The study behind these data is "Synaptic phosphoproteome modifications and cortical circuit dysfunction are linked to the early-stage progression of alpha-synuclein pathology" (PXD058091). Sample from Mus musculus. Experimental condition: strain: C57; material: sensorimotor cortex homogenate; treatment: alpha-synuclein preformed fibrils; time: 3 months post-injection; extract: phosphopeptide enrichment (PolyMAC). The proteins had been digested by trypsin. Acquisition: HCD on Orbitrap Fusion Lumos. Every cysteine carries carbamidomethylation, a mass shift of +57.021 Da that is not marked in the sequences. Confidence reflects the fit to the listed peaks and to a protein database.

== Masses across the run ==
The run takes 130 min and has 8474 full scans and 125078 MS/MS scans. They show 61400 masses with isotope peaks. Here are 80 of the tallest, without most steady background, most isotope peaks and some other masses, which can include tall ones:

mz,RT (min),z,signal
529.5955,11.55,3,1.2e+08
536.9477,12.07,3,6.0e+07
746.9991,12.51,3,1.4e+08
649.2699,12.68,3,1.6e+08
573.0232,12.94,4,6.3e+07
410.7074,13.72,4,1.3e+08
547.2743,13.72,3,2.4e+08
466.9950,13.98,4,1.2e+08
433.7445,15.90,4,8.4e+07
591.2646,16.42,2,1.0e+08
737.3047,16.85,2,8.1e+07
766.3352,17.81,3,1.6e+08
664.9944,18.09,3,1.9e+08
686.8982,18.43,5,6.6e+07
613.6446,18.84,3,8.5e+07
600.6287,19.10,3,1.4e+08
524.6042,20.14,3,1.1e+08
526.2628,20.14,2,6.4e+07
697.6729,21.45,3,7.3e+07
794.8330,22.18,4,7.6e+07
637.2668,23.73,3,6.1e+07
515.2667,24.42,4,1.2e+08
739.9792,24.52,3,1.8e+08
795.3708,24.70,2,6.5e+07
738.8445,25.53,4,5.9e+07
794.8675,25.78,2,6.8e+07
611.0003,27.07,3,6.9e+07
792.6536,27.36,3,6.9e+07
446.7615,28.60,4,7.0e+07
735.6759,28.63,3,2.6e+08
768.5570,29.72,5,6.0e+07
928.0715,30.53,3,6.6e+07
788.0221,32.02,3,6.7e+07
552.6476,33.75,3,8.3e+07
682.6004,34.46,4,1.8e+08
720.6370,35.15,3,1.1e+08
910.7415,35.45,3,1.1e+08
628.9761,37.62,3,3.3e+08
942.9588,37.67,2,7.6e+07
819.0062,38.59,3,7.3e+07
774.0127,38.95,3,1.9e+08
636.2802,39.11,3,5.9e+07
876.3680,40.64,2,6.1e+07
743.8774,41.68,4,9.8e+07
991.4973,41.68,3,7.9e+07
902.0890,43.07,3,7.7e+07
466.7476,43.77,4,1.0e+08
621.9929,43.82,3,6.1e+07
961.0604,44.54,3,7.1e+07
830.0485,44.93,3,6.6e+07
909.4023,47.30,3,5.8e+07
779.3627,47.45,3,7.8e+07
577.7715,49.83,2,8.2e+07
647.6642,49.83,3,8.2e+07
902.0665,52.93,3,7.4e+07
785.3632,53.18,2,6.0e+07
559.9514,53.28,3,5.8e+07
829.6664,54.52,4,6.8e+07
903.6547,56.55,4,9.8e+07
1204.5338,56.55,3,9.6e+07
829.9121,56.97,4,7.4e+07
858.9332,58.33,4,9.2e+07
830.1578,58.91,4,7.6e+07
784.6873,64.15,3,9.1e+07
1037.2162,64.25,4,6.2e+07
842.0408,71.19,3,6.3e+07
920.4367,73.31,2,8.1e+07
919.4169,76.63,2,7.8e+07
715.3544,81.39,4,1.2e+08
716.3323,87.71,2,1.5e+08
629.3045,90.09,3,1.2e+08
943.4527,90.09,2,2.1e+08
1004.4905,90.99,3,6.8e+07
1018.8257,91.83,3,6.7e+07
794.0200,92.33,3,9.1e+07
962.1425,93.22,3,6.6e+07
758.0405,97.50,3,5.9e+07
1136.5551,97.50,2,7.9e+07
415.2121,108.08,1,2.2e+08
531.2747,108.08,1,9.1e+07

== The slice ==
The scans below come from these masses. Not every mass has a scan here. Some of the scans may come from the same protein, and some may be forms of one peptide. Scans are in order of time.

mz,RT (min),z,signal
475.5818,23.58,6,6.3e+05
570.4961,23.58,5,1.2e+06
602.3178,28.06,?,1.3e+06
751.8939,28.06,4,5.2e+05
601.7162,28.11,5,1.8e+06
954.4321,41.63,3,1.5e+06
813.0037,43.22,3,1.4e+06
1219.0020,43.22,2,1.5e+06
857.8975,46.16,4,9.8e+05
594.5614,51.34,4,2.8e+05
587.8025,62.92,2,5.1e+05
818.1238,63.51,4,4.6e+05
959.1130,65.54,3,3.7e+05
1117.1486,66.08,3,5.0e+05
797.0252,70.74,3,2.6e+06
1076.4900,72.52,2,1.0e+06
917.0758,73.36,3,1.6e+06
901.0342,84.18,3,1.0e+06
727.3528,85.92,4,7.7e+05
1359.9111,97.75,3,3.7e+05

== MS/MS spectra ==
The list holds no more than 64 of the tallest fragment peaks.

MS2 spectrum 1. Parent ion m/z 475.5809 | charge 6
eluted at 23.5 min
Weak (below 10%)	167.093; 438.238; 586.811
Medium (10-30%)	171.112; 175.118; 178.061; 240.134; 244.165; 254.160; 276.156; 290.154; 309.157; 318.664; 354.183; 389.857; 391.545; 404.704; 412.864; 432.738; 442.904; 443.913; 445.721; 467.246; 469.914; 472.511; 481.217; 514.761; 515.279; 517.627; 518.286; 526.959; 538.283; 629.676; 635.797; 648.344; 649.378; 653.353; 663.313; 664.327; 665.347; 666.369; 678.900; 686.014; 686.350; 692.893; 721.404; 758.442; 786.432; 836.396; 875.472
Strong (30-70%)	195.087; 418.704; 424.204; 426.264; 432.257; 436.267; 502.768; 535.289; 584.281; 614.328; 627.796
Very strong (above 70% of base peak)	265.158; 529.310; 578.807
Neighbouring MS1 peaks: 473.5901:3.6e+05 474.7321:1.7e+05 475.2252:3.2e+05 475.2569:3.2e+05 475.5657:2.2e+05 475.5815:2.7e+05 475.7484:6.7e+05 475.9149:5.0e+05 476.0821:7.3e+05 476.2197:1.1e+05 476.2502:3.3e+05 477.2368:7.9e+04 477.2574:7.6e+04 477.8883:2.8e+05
Proposed peptide: GHSAQIAKPIRPGQHPAAS[Phospho]PTHPGTVR
Match probability: 0.98
From: Kinesin-1 heavy chain (Kif5b, Q61768)
Marked peaks: {"y5": 529.310, "y5²⁺": 265.158, "b2": 195.087, "y12³⁺": 424.204, "y10-H3PO4²⁺": 502.768, "y4": 432.257, "y8²⁺": 432.738, "y1": 175.118, "b14²⁺": 721.404, "b15³⁺": 526.959, "y9-H3PO4²⁺": 467.246, "int PIRPGQ": 649.378, "b5": 481.217, "y19³⁺ M+1": 686.350, "y16-H2O²⁺": 836.396, "int PAA": 240.134, "y6": 666.369, "y12²⁺": 635.797, "y11-H3PO4²⁺": 538.283, "y19³⁺": 686.014, "y12-H3PO4²⁺": 586.811, "a2": 167.093}

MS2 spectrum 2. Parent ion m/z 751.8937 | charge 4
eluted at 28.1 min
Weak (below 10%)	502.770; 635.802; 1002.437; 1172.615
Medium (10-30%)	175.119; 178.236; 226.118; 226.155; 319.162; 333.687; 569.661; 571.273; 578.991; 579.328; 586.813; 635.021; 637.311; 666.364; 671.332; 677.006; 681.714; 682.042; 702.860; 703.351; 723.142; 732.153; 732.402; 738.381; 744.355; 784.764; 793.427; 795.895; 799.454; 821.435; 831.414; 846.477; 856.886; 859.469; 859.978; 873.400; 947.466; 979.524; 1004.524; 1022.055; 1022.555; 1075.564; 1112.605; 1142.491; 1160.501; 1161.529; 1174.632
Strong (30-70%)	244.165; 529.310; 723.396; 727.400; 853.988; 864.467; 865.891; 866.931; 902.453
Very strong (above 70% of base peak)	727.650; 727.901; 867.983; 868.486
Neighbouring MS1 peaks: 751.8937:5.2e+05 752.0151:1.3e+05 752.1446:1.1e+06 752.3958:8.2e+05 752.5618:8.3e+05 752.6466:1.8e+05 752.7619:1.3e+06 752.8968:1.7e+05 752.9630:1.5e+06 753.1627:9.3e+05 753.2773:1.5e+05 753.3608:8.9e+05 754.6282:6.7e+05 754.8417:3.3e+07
Against scan 1, this peptide measures about 156.10 Da heavier. Shared peaks include scan 1's y1, y5, y6 and y12²⁺. Shifted by that mass, divided by the ion's charge: scan 1's b5 to 637.311 (b6 here), b14²⁺ to 799.454 (b15²⁺ here), b15³⁺ to 578.991 (b16³⁺ here).
Proposed peptide: RGHSAQIAKPIRPGQHPAAS[Phospho]PTHPGTVR
Match probability: 0.90
From: Kinesin-1 heavy chain (Kif5b, Q61768)
Marked peaks: {"precursor-H3PO4⁴⁺ M+1": 727.650, "precursor-H3PO4⁴⁺ M+2": 727.901, "b16²⁺ M+1": 868.486, "b16²⁺": 867.983, "y5": 529.310, "precursor-H3PO4⁴⁺": 727.400, "y8": 864.467, "y12-H3PO4²⁺": 586.813, "b20-H3PO4²⁺ M+1": 1022.555, "y11-H3PO4": 1075.564, "y19-H3PO4²⁺": 979.524, "b15²⁺": 799.454, "y10-H3PO4": 1004.524, "b16³⁺ M+1": 579.328, "y1": 175.119, "b6²⁺": 319.162, "b16-NH3²⁺ M+1": 859.978, "b18³⁺": 635.021, "b16³⁺": 578.991, "y6": 666.364, "b8": 821.435, "b20-H3PO4²⁺": 1022.055, "b16-NH3²⁺": 859.469, "b6": 637.311, "y6²⁺": 333.687, "y10-H3PO4²⁺": 502.770, "y12²⁺": 635.802, "y12-H3PO4": 1172.615}

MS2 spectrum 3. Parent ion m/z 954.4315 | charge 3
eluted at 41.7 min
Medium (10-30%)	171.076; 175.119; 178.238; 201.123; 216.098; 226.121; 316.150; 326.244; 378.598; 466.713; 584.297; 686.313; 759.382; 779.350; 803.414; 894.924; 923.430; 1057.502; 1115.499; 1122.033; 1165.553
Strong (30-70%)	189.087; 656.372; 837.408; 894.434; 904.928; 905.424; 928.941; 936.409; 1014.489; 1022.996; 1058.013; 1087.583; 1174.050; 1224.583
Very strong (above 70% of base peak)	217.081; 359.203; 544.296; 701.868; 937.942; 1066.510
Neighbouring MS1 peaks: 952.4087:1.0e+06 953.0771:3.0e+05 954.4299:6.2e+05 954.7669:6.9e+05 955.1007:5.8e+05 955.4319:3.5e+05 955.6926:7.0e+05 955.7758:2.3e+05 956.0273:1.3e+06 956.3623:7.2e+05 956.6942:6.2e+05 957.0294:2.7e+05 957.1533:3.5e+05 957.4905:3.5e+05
Proposed peptide: SEVTSQSGLSNS[Phospho]SDSLDSSTRPPSVTR
Match probability: 0.60
Alternative assignments: SEVTSQSGLSNSS[Phospho]DSLDSSTRPPSVTR [0.40]
These differ only in where the modification sits.
From: Disks large-associated protein 4 (Dlgap4, B1AZP2)
Marked peaks under the best match: {"y10²⁺": 544.296, "b2": 217.081, "y13²⁺": 701.868, "y18-H3PO4²⁺": 937.942, "y21-H3PO4²⁺": 1066.510, "y20-H3PO4²⁺": 1022.996, "y6": 656.372, "a2": 189.087, "y10": 1087.583, "y16-H3PO4²⁺": 837.408, "y24-H3PO4²⁺": 1224.583, "y23-H3PO4²⁺": 1174.050, "y17-H3PO4²⁺": 894.434, "y14²⁺": 759.382, "y1": 175.119, "y21²⁺": 1115.499, "int VT": 201.123, "b3": 316.150, "int SQ": 216.098}

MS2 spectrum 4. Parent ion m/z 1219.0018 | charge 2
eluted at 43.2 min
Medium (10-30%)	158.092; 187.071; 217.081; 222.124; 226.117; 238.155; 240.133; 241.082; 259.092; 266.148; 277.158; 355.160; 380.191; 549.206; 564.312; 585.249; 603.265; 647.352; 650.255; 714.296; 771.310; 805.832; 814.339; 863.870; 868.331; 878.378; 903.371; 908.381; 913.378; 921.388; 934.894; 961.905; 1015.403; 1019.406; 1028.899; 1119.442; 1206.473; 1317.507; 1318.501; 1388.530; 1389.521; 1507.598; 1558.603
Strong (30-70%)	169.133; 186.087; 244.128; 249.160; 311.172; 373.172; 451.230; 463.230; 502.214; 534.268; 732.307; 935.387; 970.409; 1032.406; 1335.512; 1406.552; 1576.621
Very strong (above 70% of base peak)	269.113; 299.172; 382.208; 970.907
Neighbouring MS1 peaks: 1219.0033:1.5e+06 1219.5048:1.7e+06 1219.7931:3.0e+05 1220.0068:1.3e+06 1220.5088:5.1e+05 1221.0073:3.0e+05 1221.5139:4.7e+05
Proposed peptide: DKEETEGNESSEATS[Phospho]PVNAIYS
Match probability: 0.98
From: Neurofascin (Nfasc, Q810U3)
Marked peaks: {"int PVNA": 382.208, "y2": 269.113, "int NAI": 299.172, "int PVN": 311.172, "b13": 1406.552, "b9": 1032.406, "b4": 502.214, "b6": 732.307, "b15-H3PO4": 1576.621, "b2": 244.128, "b12": 1335.512, "b3": 373.172, "b12-NH3": 1318.501, "b8": 903.371, "b10": 1119.442, "b5": 603.265, "b14": 1507.598, "b6-H2O": 714.296, "b3-H2O": 355.160, "b19-H2O²⁺": 1019.406, "b5-H2O": 585.249, "b13-NH3": 1389.521, "b2-H2O": 226.117, "b11": 1206.473, "b13-H2O": 1388.530, "b7-H2O": 771.310, "b12-H2O": 1317.507, "y8-NH3": 913.378}

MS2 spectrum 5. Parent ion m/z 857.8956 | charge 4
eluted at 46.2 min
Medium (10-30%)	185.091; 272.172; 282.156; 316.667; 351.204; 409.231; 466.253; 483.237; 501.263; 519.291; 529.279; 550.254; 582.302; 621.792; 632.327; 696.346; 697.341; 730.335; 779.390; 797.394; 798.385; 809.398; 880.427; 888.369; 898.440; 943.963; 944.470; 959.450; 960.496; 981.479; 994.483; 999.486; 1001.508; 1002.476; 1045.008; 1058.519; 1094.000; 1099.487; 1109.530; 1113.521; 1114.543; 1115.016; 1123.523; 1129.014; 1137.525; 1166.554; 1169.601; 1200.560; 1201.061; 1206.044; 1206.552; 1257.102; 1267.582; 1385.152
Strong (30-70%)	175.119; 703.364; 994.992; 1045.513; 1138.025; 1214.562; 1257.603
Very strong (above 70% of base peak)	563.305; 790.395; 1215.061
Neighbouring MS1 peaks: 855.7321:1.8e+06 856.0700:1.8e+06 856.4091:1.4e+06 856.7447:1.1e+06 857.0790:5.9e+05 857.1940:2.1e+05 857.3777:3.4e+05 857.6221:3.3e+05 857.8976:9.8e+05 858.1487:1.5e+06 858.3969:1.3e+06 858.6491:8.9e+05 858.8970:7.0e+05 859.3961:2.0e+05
Proposed peptide: RYYVNTTTNETTWERPSSSPGISAS[Phospho]PGPHR
Match probability: 0.99
From: Growth arrest-specific protein 7 (Gas7, F6QB26)
Marked peaks: {"y5": 563.305, "b21²⁺ M+1": 1215.061, "y8-H3PO4": 790.395, "b21²⁺": 1214.562, "y7-H3PO4": 703.364, "y20-H3PO4²⁺ M+1": 1045.513, "b19²⁺ M+1": 1138.025, "y1": 175.119, "y19-H3PO4²⁺ M+1": 994.992, "b4": 582.302, "b5": 696.346, "b6": 797.394, "y5²⁺": 282.156, "b21-NH3²⁺ M+1": 1206.552, "y18-H3PO4²⁺ M+1": 944.470, "y8": 888.369, "b7": 898.440, "y19-H3PO4²⁺": 994.483, "y20-H3PO4²⁺": 1045.008, "y3": 409.231, "b8": 999.486, "b19²⁺": 1137.525, "y6-H3PO4²⁺": 316.667, "y18-H3PO4²⁺": 943.963, "y4": 466.253, "y10-H3PO4": 960.496, "y11-H3PO4²⁺": 529.279, "y6-H3PO4": 632.327, "y22-H3PO4²⁺": 1166.554, "b21-NH3²⁺": 1206.044, "b18²⁺": 1094.000, "b10²⁺": 621.792, "int PS": 185.091, "b19-NH3²⁺": 1129.014, "b6-H2O": 779.390, "b8-H2O": 981.479, "b7-H2O": 880.427, "y21-H3PO4²⁺": 1109.530, "b3": 483.237}

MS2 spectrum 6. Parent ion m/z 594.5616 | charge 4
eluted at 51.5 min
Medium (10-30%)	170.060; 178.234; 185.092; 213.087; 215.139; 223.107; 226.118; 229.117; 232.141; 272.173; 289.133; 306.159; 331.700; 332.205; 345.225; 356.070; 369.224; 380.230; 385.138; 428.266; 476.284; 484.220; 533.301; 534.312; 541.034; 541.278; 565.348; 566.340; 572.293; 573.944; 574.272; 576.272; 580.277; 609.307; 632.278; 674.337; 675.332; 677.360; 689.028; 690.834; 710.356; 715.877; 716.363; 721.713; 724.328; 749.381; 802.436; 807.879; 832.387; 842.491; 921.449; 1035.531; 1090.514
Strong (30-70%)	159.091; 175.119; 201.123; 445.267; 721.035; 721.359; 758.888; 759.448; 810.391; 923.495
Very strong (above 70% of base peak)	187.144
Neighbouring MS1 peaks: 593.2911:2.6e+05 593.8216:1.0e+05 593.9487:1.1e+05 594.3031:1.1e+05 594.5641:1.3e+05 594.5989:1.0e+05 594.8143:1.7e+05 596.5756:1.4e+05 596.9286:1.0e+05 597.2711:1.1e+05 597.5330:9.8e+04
Proposed peptide: TLPSSSCLVAYKKT[Phospho]PPPVPPR
Match probability: 0.55
Alternative assignments: TLPSSSCLVAY[Phospho]KKTPPPVPPR [0.25]
These differ only in where the modification sits.
From: Disks large-associated protein 4 (Dlgap4, B1AZP2)
Marked peaks under the best match: {"a2": 187.144, "y7": 759.448, "y19³⁺": 721.035, "y1": 175.119, "y3": 369.224, "b2": 215.139, "y8-H3PO4": 842.491, "y5": 565.348, "y7²⁺": 380.230, "y2": 272.173, "y6²⁺": 331.700, "y12²⁺": 715.877}

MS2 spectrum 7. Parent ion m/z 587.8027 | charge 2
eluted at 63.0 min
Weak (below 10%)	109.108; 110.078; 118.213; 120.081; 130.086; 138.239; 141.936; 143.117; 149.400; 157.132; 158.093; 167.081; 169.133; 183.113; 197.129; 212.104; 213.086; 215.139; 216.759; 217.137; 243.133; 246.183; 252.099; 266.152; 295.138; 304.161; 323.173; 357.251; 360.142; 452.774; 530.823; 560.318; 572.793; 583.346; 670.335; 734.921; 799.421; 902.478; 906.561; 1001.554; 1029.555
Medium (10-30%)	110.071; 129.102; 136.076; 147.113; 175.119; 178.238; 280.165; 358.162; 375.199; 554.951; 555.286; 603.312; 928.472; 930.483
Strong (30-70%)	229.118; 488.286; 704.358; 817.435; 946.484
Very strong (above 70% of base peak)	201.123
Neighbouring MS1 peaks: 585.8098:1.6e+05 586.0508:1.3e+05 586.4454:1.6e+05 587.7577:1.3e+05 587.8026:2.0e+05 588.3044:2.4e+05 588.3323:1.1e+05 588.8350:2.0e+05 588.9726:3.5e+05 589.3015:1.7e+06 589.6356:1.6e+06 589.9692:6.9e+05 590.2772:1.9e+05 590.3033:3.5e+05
Proposed peptide: DLELTDLAER
Match probability: 0.99
From: Neurofascin (Nfasc, Q810U3)
Marked peaks: {"a2": 201.123, "y7": 817.435, "y6": 704.358, "y8": 946.484, "b2": 229.118, "y4": 488.286, "y1": 175.119, "b3": 358.162, "y5": 603.312, "y3": 375.199, "y8-H2O": 928.472, "y2": 304.161, "int LT": 215.139, "y7-H2O": 799.421, "int LE": 243.133, "int LT-H2O": 197.129, "y1-NH3": 158.093}

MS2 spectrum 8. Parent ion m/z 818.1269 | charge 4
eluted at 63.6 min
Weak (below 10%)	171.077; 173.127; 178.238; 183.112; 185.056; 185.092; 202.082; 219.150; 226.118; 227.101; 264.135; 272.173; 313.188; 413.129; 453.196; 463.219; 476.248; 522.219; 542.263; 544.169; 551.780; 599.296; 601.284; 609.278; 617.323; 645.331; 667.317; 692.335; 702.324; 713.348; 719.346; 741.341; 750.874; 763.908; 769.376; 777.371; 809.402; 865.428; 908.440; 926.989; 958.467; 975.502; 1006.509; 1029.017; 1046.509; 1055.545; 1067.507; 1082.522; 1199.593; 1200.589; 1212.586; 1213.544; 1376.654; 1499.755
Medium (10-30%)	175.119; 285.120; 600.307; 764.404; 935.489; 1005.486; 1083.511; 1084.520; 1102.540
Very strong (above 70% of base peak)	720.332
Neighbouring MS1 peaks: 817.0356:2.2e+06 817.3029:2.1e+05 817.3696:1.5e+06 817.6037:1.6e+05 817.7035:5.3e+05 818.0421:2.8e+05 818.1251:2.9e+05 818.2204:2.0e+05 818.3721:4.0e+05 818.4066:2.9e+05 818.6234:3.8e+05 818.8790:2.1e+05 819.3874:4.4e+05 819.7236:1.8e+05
Proposed peptide: AIQAGCSQEEDSVSLQSLS[Phospho]PPPSTGSLSNSR
Match probability: 0.20
Alternative assignments: AIQAGCSQEEDS[Phospho]VSLQSLSPPPSTGSLSNSR [0.20]; AIQAGCSQEEDSVS[Phospho]LQSLSPPPSTGSLSNSR [0.20]; AIQAGCS[Phospho]QEEDSVSLQSLSPPPSTGSLSNSR [0.15]
These differ only in where the modification sits.
From: Disks large-associated protein 4 (Dlgap4, B1AZP2), if the peptide is right
Marked peaks under the best match: {"y11-H2O": 1084.520, "y11": 1102.540, "y12²⁺": 600.307, "y10": 1005.486, "y1": 175.119, "b3": 313.188, "y6-H2O": 645.331, "y11²⁺": 551.780, "y12 M+1": 1200.589, "y12": 1199.593, "y9": 908.440, "b6": 601.284, "y4": 463.219}

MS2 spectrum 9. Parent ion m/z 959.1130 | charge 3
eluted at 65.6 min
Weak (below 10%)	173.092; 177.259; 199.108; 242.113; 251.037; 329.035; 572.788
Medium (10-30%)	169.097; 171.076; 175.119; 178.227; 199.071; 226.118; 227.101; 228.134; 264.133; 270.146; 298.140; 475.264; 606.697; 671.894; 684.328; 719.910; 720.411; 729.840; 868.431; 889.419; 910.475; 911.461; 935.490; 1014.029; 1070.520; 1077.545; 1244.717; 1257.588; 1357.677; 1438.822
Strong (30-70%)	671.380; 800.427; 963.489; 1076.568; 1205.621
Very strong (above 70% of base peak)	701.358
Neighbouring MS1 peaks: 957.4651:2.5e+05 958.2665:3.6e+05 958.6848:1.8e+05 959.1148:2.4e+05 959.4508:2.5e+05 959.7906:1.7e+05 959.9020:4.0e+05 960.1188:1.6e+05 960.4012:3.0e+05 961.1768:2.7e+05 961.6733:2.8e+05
Proposed peptide: AAS[Phospho]VRQN[Deamidated]SATESADSIEIYVPEAQTR at M+1
Match probability: 0.60
Alternative assignments: AAS[Phospho]VRQ[Deamidated]NSATESADSIEIYVPEAQTR at M+1 [0.15]
From: Disks large-associated protein 4 (Dlgap4, B1AZP2), if the peptide is right
Marked peaks under the best match: {"y6": 701.358, "y8": 963.489, "y10": 1205.621, "y7": 800.427, "y9": 1076.568, "int PEA": 298.140, "y1": 175.119, "y4": 475.264, "y6-NH3": 684.328, "b9-H3PO4": 868.431, "int PE": 227.101, "int PE-CO": 199.108, "int AT": 173.092}

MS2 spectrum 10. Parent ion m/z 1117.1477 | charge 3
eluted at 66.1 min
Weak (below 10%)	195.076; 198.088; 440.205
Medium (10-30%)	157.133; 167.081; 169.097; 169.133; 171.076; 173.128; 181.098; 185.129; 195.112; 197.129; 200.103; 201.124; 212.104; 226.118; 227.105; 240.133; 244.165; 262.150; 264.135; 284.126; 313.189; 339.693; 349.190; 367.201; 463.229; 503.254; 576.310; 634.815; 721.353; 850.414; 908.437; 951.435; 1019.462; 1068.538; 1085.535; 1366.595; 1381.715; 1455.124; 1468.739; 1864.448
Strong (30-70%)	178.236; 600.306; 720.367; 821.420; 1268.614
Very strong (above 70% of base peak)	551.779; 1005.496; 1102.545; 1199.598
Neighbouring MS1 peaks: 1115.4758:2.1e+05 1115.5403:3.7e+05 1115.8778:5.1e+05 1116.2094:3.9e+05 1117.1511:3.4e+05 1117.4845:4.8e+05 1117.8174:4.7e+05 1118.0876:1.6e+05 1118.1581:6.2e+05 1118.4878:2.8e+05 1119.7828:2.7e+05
Proposed peptide: AIQAGCS[Phospho]QEEDSVSLQSLS[Phospho]PPPSTGSLSNSR
Match probability: 0.50
Alternative assignments: AIQAGCSQEEDS[Phospho]VSLQSLS[Phospho]PPPSTGSLSNSR [0.25]; AIQAGCSQEEDSVS[Phospho]LQSLS[Phospho]PPPSTGSLSNSR [0.20]
These differ only in where the modification sits.
From: Disks large-associated protein 4 (Dlgap4, B1AZP2)
Marked peaks under the best match: {"y11": 1102.545, "y12": 1199.598, "y11²⁺": 551.779, "y10": 1005.496, "y12²⁺": 600.306, "y7": 720.367, "y8": 821.420, "y13-H3PO4": 1268.614, "b3": 313.189, "y4": 463.229, "a2": 157.133, "y9": 908.437, "y10²⁺": 503.254, "y15-H3PO4": 1468.739, "y14-H3PO4": 1381.715, "y11-NH3": 1085.535, "y13": 1366.595, "y5": 576.310, "b4-NH3": 367.201, "int SL-CO": 173.128, "b2": 185.129, "int PP": 195.112, "y2": 262.150, "y26²⁺": 1455.124, "int SL": 201.124, "int QA": 200.103, "y13-H3PO4²⁺": 634.815}

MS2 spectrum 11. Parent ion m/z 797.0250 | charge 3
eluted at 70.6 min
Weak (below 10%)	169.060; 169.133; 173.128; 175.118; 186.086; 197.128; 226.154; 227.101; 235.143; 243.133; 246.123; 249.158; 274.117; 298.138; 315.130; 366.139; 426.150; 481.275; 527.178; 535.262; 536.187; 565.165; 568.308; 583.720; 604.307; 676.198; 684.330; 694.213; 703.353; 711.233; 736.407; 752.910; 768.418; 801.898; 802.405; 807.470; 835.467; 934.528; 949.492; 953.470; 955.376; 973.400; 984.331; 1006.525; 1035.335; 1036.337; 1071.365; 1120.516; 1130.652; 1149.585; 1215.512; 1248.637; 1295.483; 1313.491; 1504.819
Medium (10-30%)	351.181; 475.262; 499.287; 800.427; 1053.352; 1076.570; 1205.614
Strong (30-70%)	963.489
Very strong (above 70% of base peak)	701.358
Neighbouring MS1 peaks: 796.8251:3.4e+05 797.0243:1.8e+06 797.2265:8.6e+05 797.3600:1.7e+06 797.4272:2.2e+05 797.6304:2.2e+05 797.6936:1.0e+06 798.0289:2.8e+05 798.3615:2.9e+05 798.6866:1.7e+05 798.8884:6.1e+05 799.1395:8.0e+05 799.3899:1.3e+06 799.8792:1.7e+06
Proposed peptide: QNS[Phospho]ATESADSIEIYVPEAQTR
Match probability: 0.75
Alternative assignments: QNSAT[Phospho]ESADSIEIYVPEAQTR [0.20]
These differ only in where the modification sits.
From: Disks large-associated protein 4 (Dlgap4, B1AZP2)
Marked peaks under the best match: {"y6": 701.358, "y8": 963.489, "y7": 800.427, "y10": 1205.614, "b10-H2O": 1053.352, "y9": 1076.570, "y6²⁺": 351.181, "y4": 475.262, "b12": 1313.491, "b10": 1071.365, "int VP": 197.128, "y6-NH3": 684.330, "b9": 984.331, "int VP-CO": 169.133, "int IE": 243.133, "b6": 711.233, "b12-H2O": 1295.483, "y1": 175.118, "y5": 604.307, "b5-NH3": 565.165, "int PE": 227.101, "b12-H3PO4": 1215.512, "b6-NH3": 694.213, "int PEA": 298.138}

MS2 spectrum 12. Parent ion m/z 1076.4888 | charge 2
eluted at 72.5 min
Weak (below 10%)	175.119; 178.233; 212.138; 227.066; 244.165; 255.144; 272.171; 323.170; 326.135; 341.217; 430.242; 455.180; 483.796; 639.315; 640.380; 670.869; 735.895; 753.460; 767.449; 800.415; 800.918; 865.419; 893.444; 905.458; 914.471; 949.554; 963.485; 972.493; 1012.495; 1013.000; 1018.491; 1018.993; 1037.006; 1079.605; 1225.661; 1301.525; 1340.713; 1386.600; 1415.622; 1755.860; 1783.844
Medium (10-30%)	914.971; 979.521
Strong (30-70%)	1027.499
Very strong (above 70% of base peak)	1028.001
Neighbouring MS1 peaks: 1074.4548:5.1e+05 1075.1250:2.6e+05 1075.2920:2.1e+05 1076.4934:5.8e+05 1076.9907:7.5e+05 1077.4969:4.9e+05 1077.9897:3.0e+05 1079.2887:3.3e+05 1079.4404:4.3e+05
Proposed peptide: GPEPDTIIGYS[Phospho]GEDLPSAPR at M+1
Match probability: 0.25
Alternative assignments: GPEPDTIIGY[Phospho]SGEDLPSAPR at M+1 [0.10]; GPEPDT[Phospho]IIGYSGEDLPSAPR at M+1 [0.05]; GGPGPLTPHPCNELGAS[Phospho]ASPR [0.05]
From: Neurofascin (Nfasc, Q810U3), if the peptide is right
Marked peaks under the best match: {"y6": 640.380, "y2-NH3": 255.144, "y2": 272.171, "y1": 175.119, "y4": 430.242}

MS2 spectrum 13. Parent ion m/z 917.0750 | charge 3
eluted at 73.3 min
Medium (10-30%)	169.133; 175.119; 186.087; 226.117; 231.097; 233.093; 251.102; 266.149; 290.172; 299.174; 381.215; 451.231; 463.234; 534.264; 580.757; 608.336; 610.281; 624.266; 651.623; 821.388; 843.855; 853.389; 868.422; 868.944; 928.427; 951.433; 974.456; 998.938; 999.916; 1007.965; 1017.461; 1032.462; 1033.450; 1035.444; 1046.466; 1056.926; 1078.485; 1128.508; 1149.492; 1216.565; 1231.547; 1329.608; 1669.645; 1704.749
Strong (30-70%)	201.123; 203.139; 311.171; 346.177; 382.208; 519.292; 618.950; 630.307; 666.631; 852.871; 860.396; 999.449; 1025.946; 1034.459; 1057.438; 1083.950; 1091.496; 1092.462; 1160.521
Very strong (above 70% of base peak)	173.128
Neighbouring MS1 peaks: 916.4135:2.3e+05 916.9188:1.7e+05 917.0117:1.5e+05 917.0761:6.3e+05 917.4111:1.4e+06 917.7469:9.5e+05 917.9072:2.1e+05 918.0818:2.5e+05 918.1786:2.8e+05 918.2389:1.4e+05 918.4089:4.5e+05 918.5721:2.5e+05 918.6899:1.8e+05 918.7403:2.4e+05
Proposed peptide: KDKEETEGNESSEATS[Phospho]PVNAIYSLA
Match probability: 0.75
Alternative assignments: KDKEETEGNESSEAT[Phospho]SPVNAIYSLA [0.10]
These differ only in where the modification sits.
From: Neurofascin (Nfasc, Q810U3)
Marked peaks under the best match: {"y2": 203.139, "b20²⁺": 1092.462, "int PVNA": 382.208, "b7": 860.396, "b16-H3PO4²⁺": 852.871, "b5": 630.307, "b20-NH3²⁺": 1083.950, "int PVN": 311.171, "b10": 1160.521, "b16-H3PO4": 1704.749, "b18²⁺": 999.916, "b11²⁺": 624.266, "b19²⁺": 1056.926, "b19-H3PO4²⁺": 1007.965, "b2-H2O": 226.117, "y3": 290.172, "b10²⁺": 580.757}

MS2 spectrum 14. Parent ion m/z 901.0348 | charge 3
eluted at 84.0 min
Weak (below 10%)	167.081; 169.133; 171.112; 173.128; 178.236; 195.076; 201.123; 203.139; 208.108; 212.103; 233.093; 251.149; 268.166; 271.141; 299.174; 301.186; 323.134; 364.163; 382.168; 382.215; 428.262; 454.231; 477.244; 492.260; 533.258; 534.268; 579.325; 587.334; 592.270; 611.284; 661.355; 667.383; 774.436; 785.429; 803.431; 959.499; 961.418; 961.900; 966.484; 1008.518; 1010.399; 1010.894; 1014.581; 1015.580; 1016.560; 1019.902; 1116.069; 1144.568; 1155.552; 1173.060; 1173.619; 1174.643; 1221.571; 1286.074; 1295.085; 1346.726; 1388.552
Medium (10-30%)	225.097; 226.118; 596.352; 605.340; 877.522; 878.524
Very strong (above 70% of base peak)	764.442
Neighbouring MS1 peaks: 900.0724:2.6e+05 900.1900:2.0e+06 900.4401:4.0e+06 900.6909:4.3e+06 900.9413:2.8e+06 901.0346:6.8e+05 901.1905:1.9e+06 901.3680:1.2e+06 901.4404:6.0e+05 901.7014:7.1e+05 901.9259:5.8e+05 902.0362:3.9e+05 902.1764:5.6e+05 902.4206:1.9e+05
Proposed peptide: DKEETEGNESS[Phospho]EATS[Phospho]PVNAIYSLA
Match probability: 0.15
Alternative assignments: DKEETEGNES[Phospho]SEATS[Phospho]PVNAIYSLA [0.10]; DKEETEGNESSEATS[Phospho]PVNAIYS[Phospho]LA [0.10]
These differ only in where the modification sits.
From: Neurofascin (Nfasc, Q810U3), if the peptide is right
Marked peaks under the best match: {"b2-H2O": 226.118, "y2": 203.139, "y10-H3PO4": 1016.560, "b13-H3PO4": 1388.552}

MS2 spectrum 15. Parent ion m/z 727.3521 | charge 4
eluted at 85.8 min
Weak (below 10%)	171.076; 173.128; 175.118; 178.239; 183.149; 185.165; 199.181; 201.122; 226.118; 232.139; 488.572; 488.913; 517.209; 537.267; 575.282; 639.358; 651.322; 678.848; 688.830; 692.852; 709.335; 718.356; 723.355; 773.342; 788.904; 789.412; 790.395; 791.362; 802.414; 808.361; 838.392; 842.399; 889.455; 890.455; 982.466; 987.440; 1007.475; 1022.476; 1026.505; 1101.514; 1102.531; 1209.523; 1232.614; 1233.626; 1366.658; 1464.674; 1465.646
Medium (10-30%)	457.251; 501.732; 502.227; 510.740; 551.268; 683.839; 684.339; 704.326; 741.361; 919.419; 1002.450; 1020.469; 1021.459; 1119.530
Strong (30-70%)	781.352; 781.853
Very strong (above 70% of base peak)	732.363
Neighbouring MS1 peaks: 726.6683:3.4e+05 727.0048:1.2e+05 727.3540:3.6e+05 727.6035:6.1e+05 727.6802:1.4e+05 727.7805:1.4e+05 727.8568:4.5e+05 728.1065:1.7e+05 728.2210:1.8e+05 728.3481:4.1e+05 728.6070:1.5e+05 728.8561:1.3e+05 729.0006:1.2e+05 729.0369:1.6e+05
Proposed peptide: PPPPGEESQTVILPPGWHSYLS[Phospho]PQGR
Match probability: 0.98
From: Growth arrest-specific protein 7 (Gas7, F6QB26)
Marked peaks: {"y13-H3PO4²⁺": 732.363, "y13²⁺ M+1": 781.853, "y13²⁺": 781.352, "b10-H2O": 1002.450, "y4": 457.251, "b10": 1020.469, "b11": 1119.530, "y12-H3PO4²⁺ M+1": 684.339, "y12-H3PO4²⁺": 683.839, "b7": 704.326, "b9": 919.419, "y14-H3PO4²⁺ M+1": 789.412, "y9-H3PO4": 1026.505, "b25²⁺": 1366.658, "y1": 175.118, "b6": 575.282, "b12 M+1": 1233.626, "y8-H3PO4": 889.455, "int TV-CO": 173.128, "b8": 791.362, "b11-H2O": 1101.514, "y8": 987.440, "y6-H3PO4": 639.358, "b8-H2O": 773.342, "b12": 1232.614, "int TV": 201.122, "y7-H3PO4": 802.414, "y14-H3PO4²⁺": 788.904, "int PQ": 226.118, "y2": 232.139}

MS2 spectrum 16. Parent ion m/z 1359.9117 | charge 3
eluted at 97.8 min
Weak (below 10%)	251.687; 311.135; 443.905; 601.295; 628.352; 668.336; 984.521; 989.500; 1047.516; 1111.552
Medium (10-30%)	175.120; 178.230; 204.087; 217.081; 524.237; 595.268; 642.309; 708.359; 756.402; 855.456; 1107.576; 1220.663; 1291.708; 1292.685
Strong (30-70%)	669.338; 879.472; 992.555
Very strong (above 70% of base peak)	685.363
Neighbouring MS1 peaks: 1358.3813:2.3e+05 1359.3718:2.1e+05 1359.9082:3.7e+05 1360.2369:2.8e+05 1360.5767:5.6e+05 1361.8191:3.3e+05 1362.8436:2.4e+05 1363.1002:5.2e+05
Proposed peptide: EADLS[Phospho]DQYEAACESACSEAESTTAEALDLPLPSYFR at M+1
Match probability: 0.15
Alternative assignments: EADLSDQYEAACESACSEAES[Phospho]TTAEALDLPLPSYFR at M+1 [0.10]; EADLSDQYEAACESACSEAESTT[Phospho]AEALDLPLPSYFR at M+1 [0.10]; EADLSDQYEAACESACS[Phospho]EAESTTAEALDLPLPSYFR at M+1 [0.05]
These differ only in where the modification sits.
From: Disks large-associated protein 4 (Dlgap4, B1AZP2), if the peptide is right
Marked peaks under the best match: {"y7": 879.472, "y5": 669.338, "y8": 992.555, "y9": 1107.576, "y10": 1220.663, "y11": 1291.708, "y1": 175.120, "int ES": 217.081}

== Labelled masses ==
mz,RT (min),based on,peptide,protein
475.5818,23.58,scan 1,GHSAQIAKPIRPGQHPAAS[Phospho]PTHPGTVR,Kif5b
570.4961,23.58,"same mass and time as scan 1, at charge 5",GHSAQIAKPIRPGQHPAAS[Phospho]PTHPGTVR,Kif5b
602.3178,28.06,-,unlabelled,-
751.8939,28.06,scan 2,RGHSAQIAKPIRPGQHPAAS[Phospho]PTHPGTVR,Kif5b
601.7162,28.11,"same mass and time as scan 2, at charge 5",RGHSAQIAKPIRPGQHPAAS[Phospho]PTHPGTVR,Kif5b
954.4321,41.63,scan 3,SEVTSQSGLSNS[Phospho]SDSLDSSTRPPSVTR (site uncertain),Dlgap4
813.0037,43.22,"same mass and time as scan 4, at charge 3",DKEETEGNESSEATS[Phospho]PVNAIYS,Nfasc
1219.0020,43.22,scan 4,DKEETEGNESSEATS[Phospho]PVNAIYS,Nfasc
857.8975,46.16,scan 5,RYYVNTTTNETTWERPSSSPGISAS[Phospho]PGPHR,Gas7
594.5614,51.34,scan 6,TLPSSSCLVAYKKT[Phospho]PPPVPPR (site uncertain),Dlgap4
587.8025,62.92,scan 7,DLELTDLAER,Nfasc
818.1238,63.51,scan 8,AIQAGCSQEEDSVSLQSLS[Phospho]PPPSTGSLSNSR (only a guess),"Dlgap4, if the peptide is right"
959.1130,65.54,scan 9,AAS[Phospho]VRQN[Deamidated]SATESADSIEIYVPEAQTR at M+1 (uncertain),"Dlgap4, if the peptide is right"
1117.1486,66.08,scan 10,AIQAGCS[Phospho]QEEDSVSLQSLS[Phospho]PPPSTGSLSNSR (site uncertain),Dlgap4
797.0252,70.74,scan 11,QNS[Phospho]ATESADSIEIYVPEAQTR (site uncertain),Dlgap4
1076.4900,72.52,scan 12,GPEPDTIIGYS[Phospho]GEDLPSAPR at M+1 (only a guess),"Nfasc, if the peptide is right"
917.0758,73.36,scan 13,KDKEETEGNESSEATS[Phospho]PVNAIYSLA (site uncertain),Nfasc
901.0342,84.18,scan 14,DKEETEGNESS[Phospho]EATS[Phospho]PVNAIYSLA (only a guess),"Nfasc, if the peptide is right"
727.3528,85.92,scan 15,PPPPGEESQTVILPPGWHSYLS[Phospho]PQGR,Gas7
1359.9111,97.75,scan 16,EADLS[Phospho]DQYEAACESACSEAESTTAEALDLPLPSYFR at M+1 (only a guess),"Dlgap4, if the peptide is right"

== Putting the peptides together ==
- Scans 1 and 2: 2 peptides of Kinesin-1 heavy chain (Kif5b, Q61768). These scans cover residues 914-941 of its 963 residues.
- Scans 3, 6, 10 and 11: 4 peptides of Disks large-associated protein 4 (Dlgap4, B1AZP2). These scans cover residues 516-567, 597-623 and 971-991 of its 992 residues. Scans 8, 9 and 16 may belong here too.
- Scans 4, 7 and 13: 3 peptides of Neurofascin (Nfasc, Q810U3). These scans cover residues 633-642 and 1216-1240 of its 1240 residues. Scans 12 and 14 may belong here too.
- Scans 5 and 15: 2 peptides of Growth arrest-specific protein 7 (Gas7, F6QB26). These scans cover residues 67-122 of its 476 residues.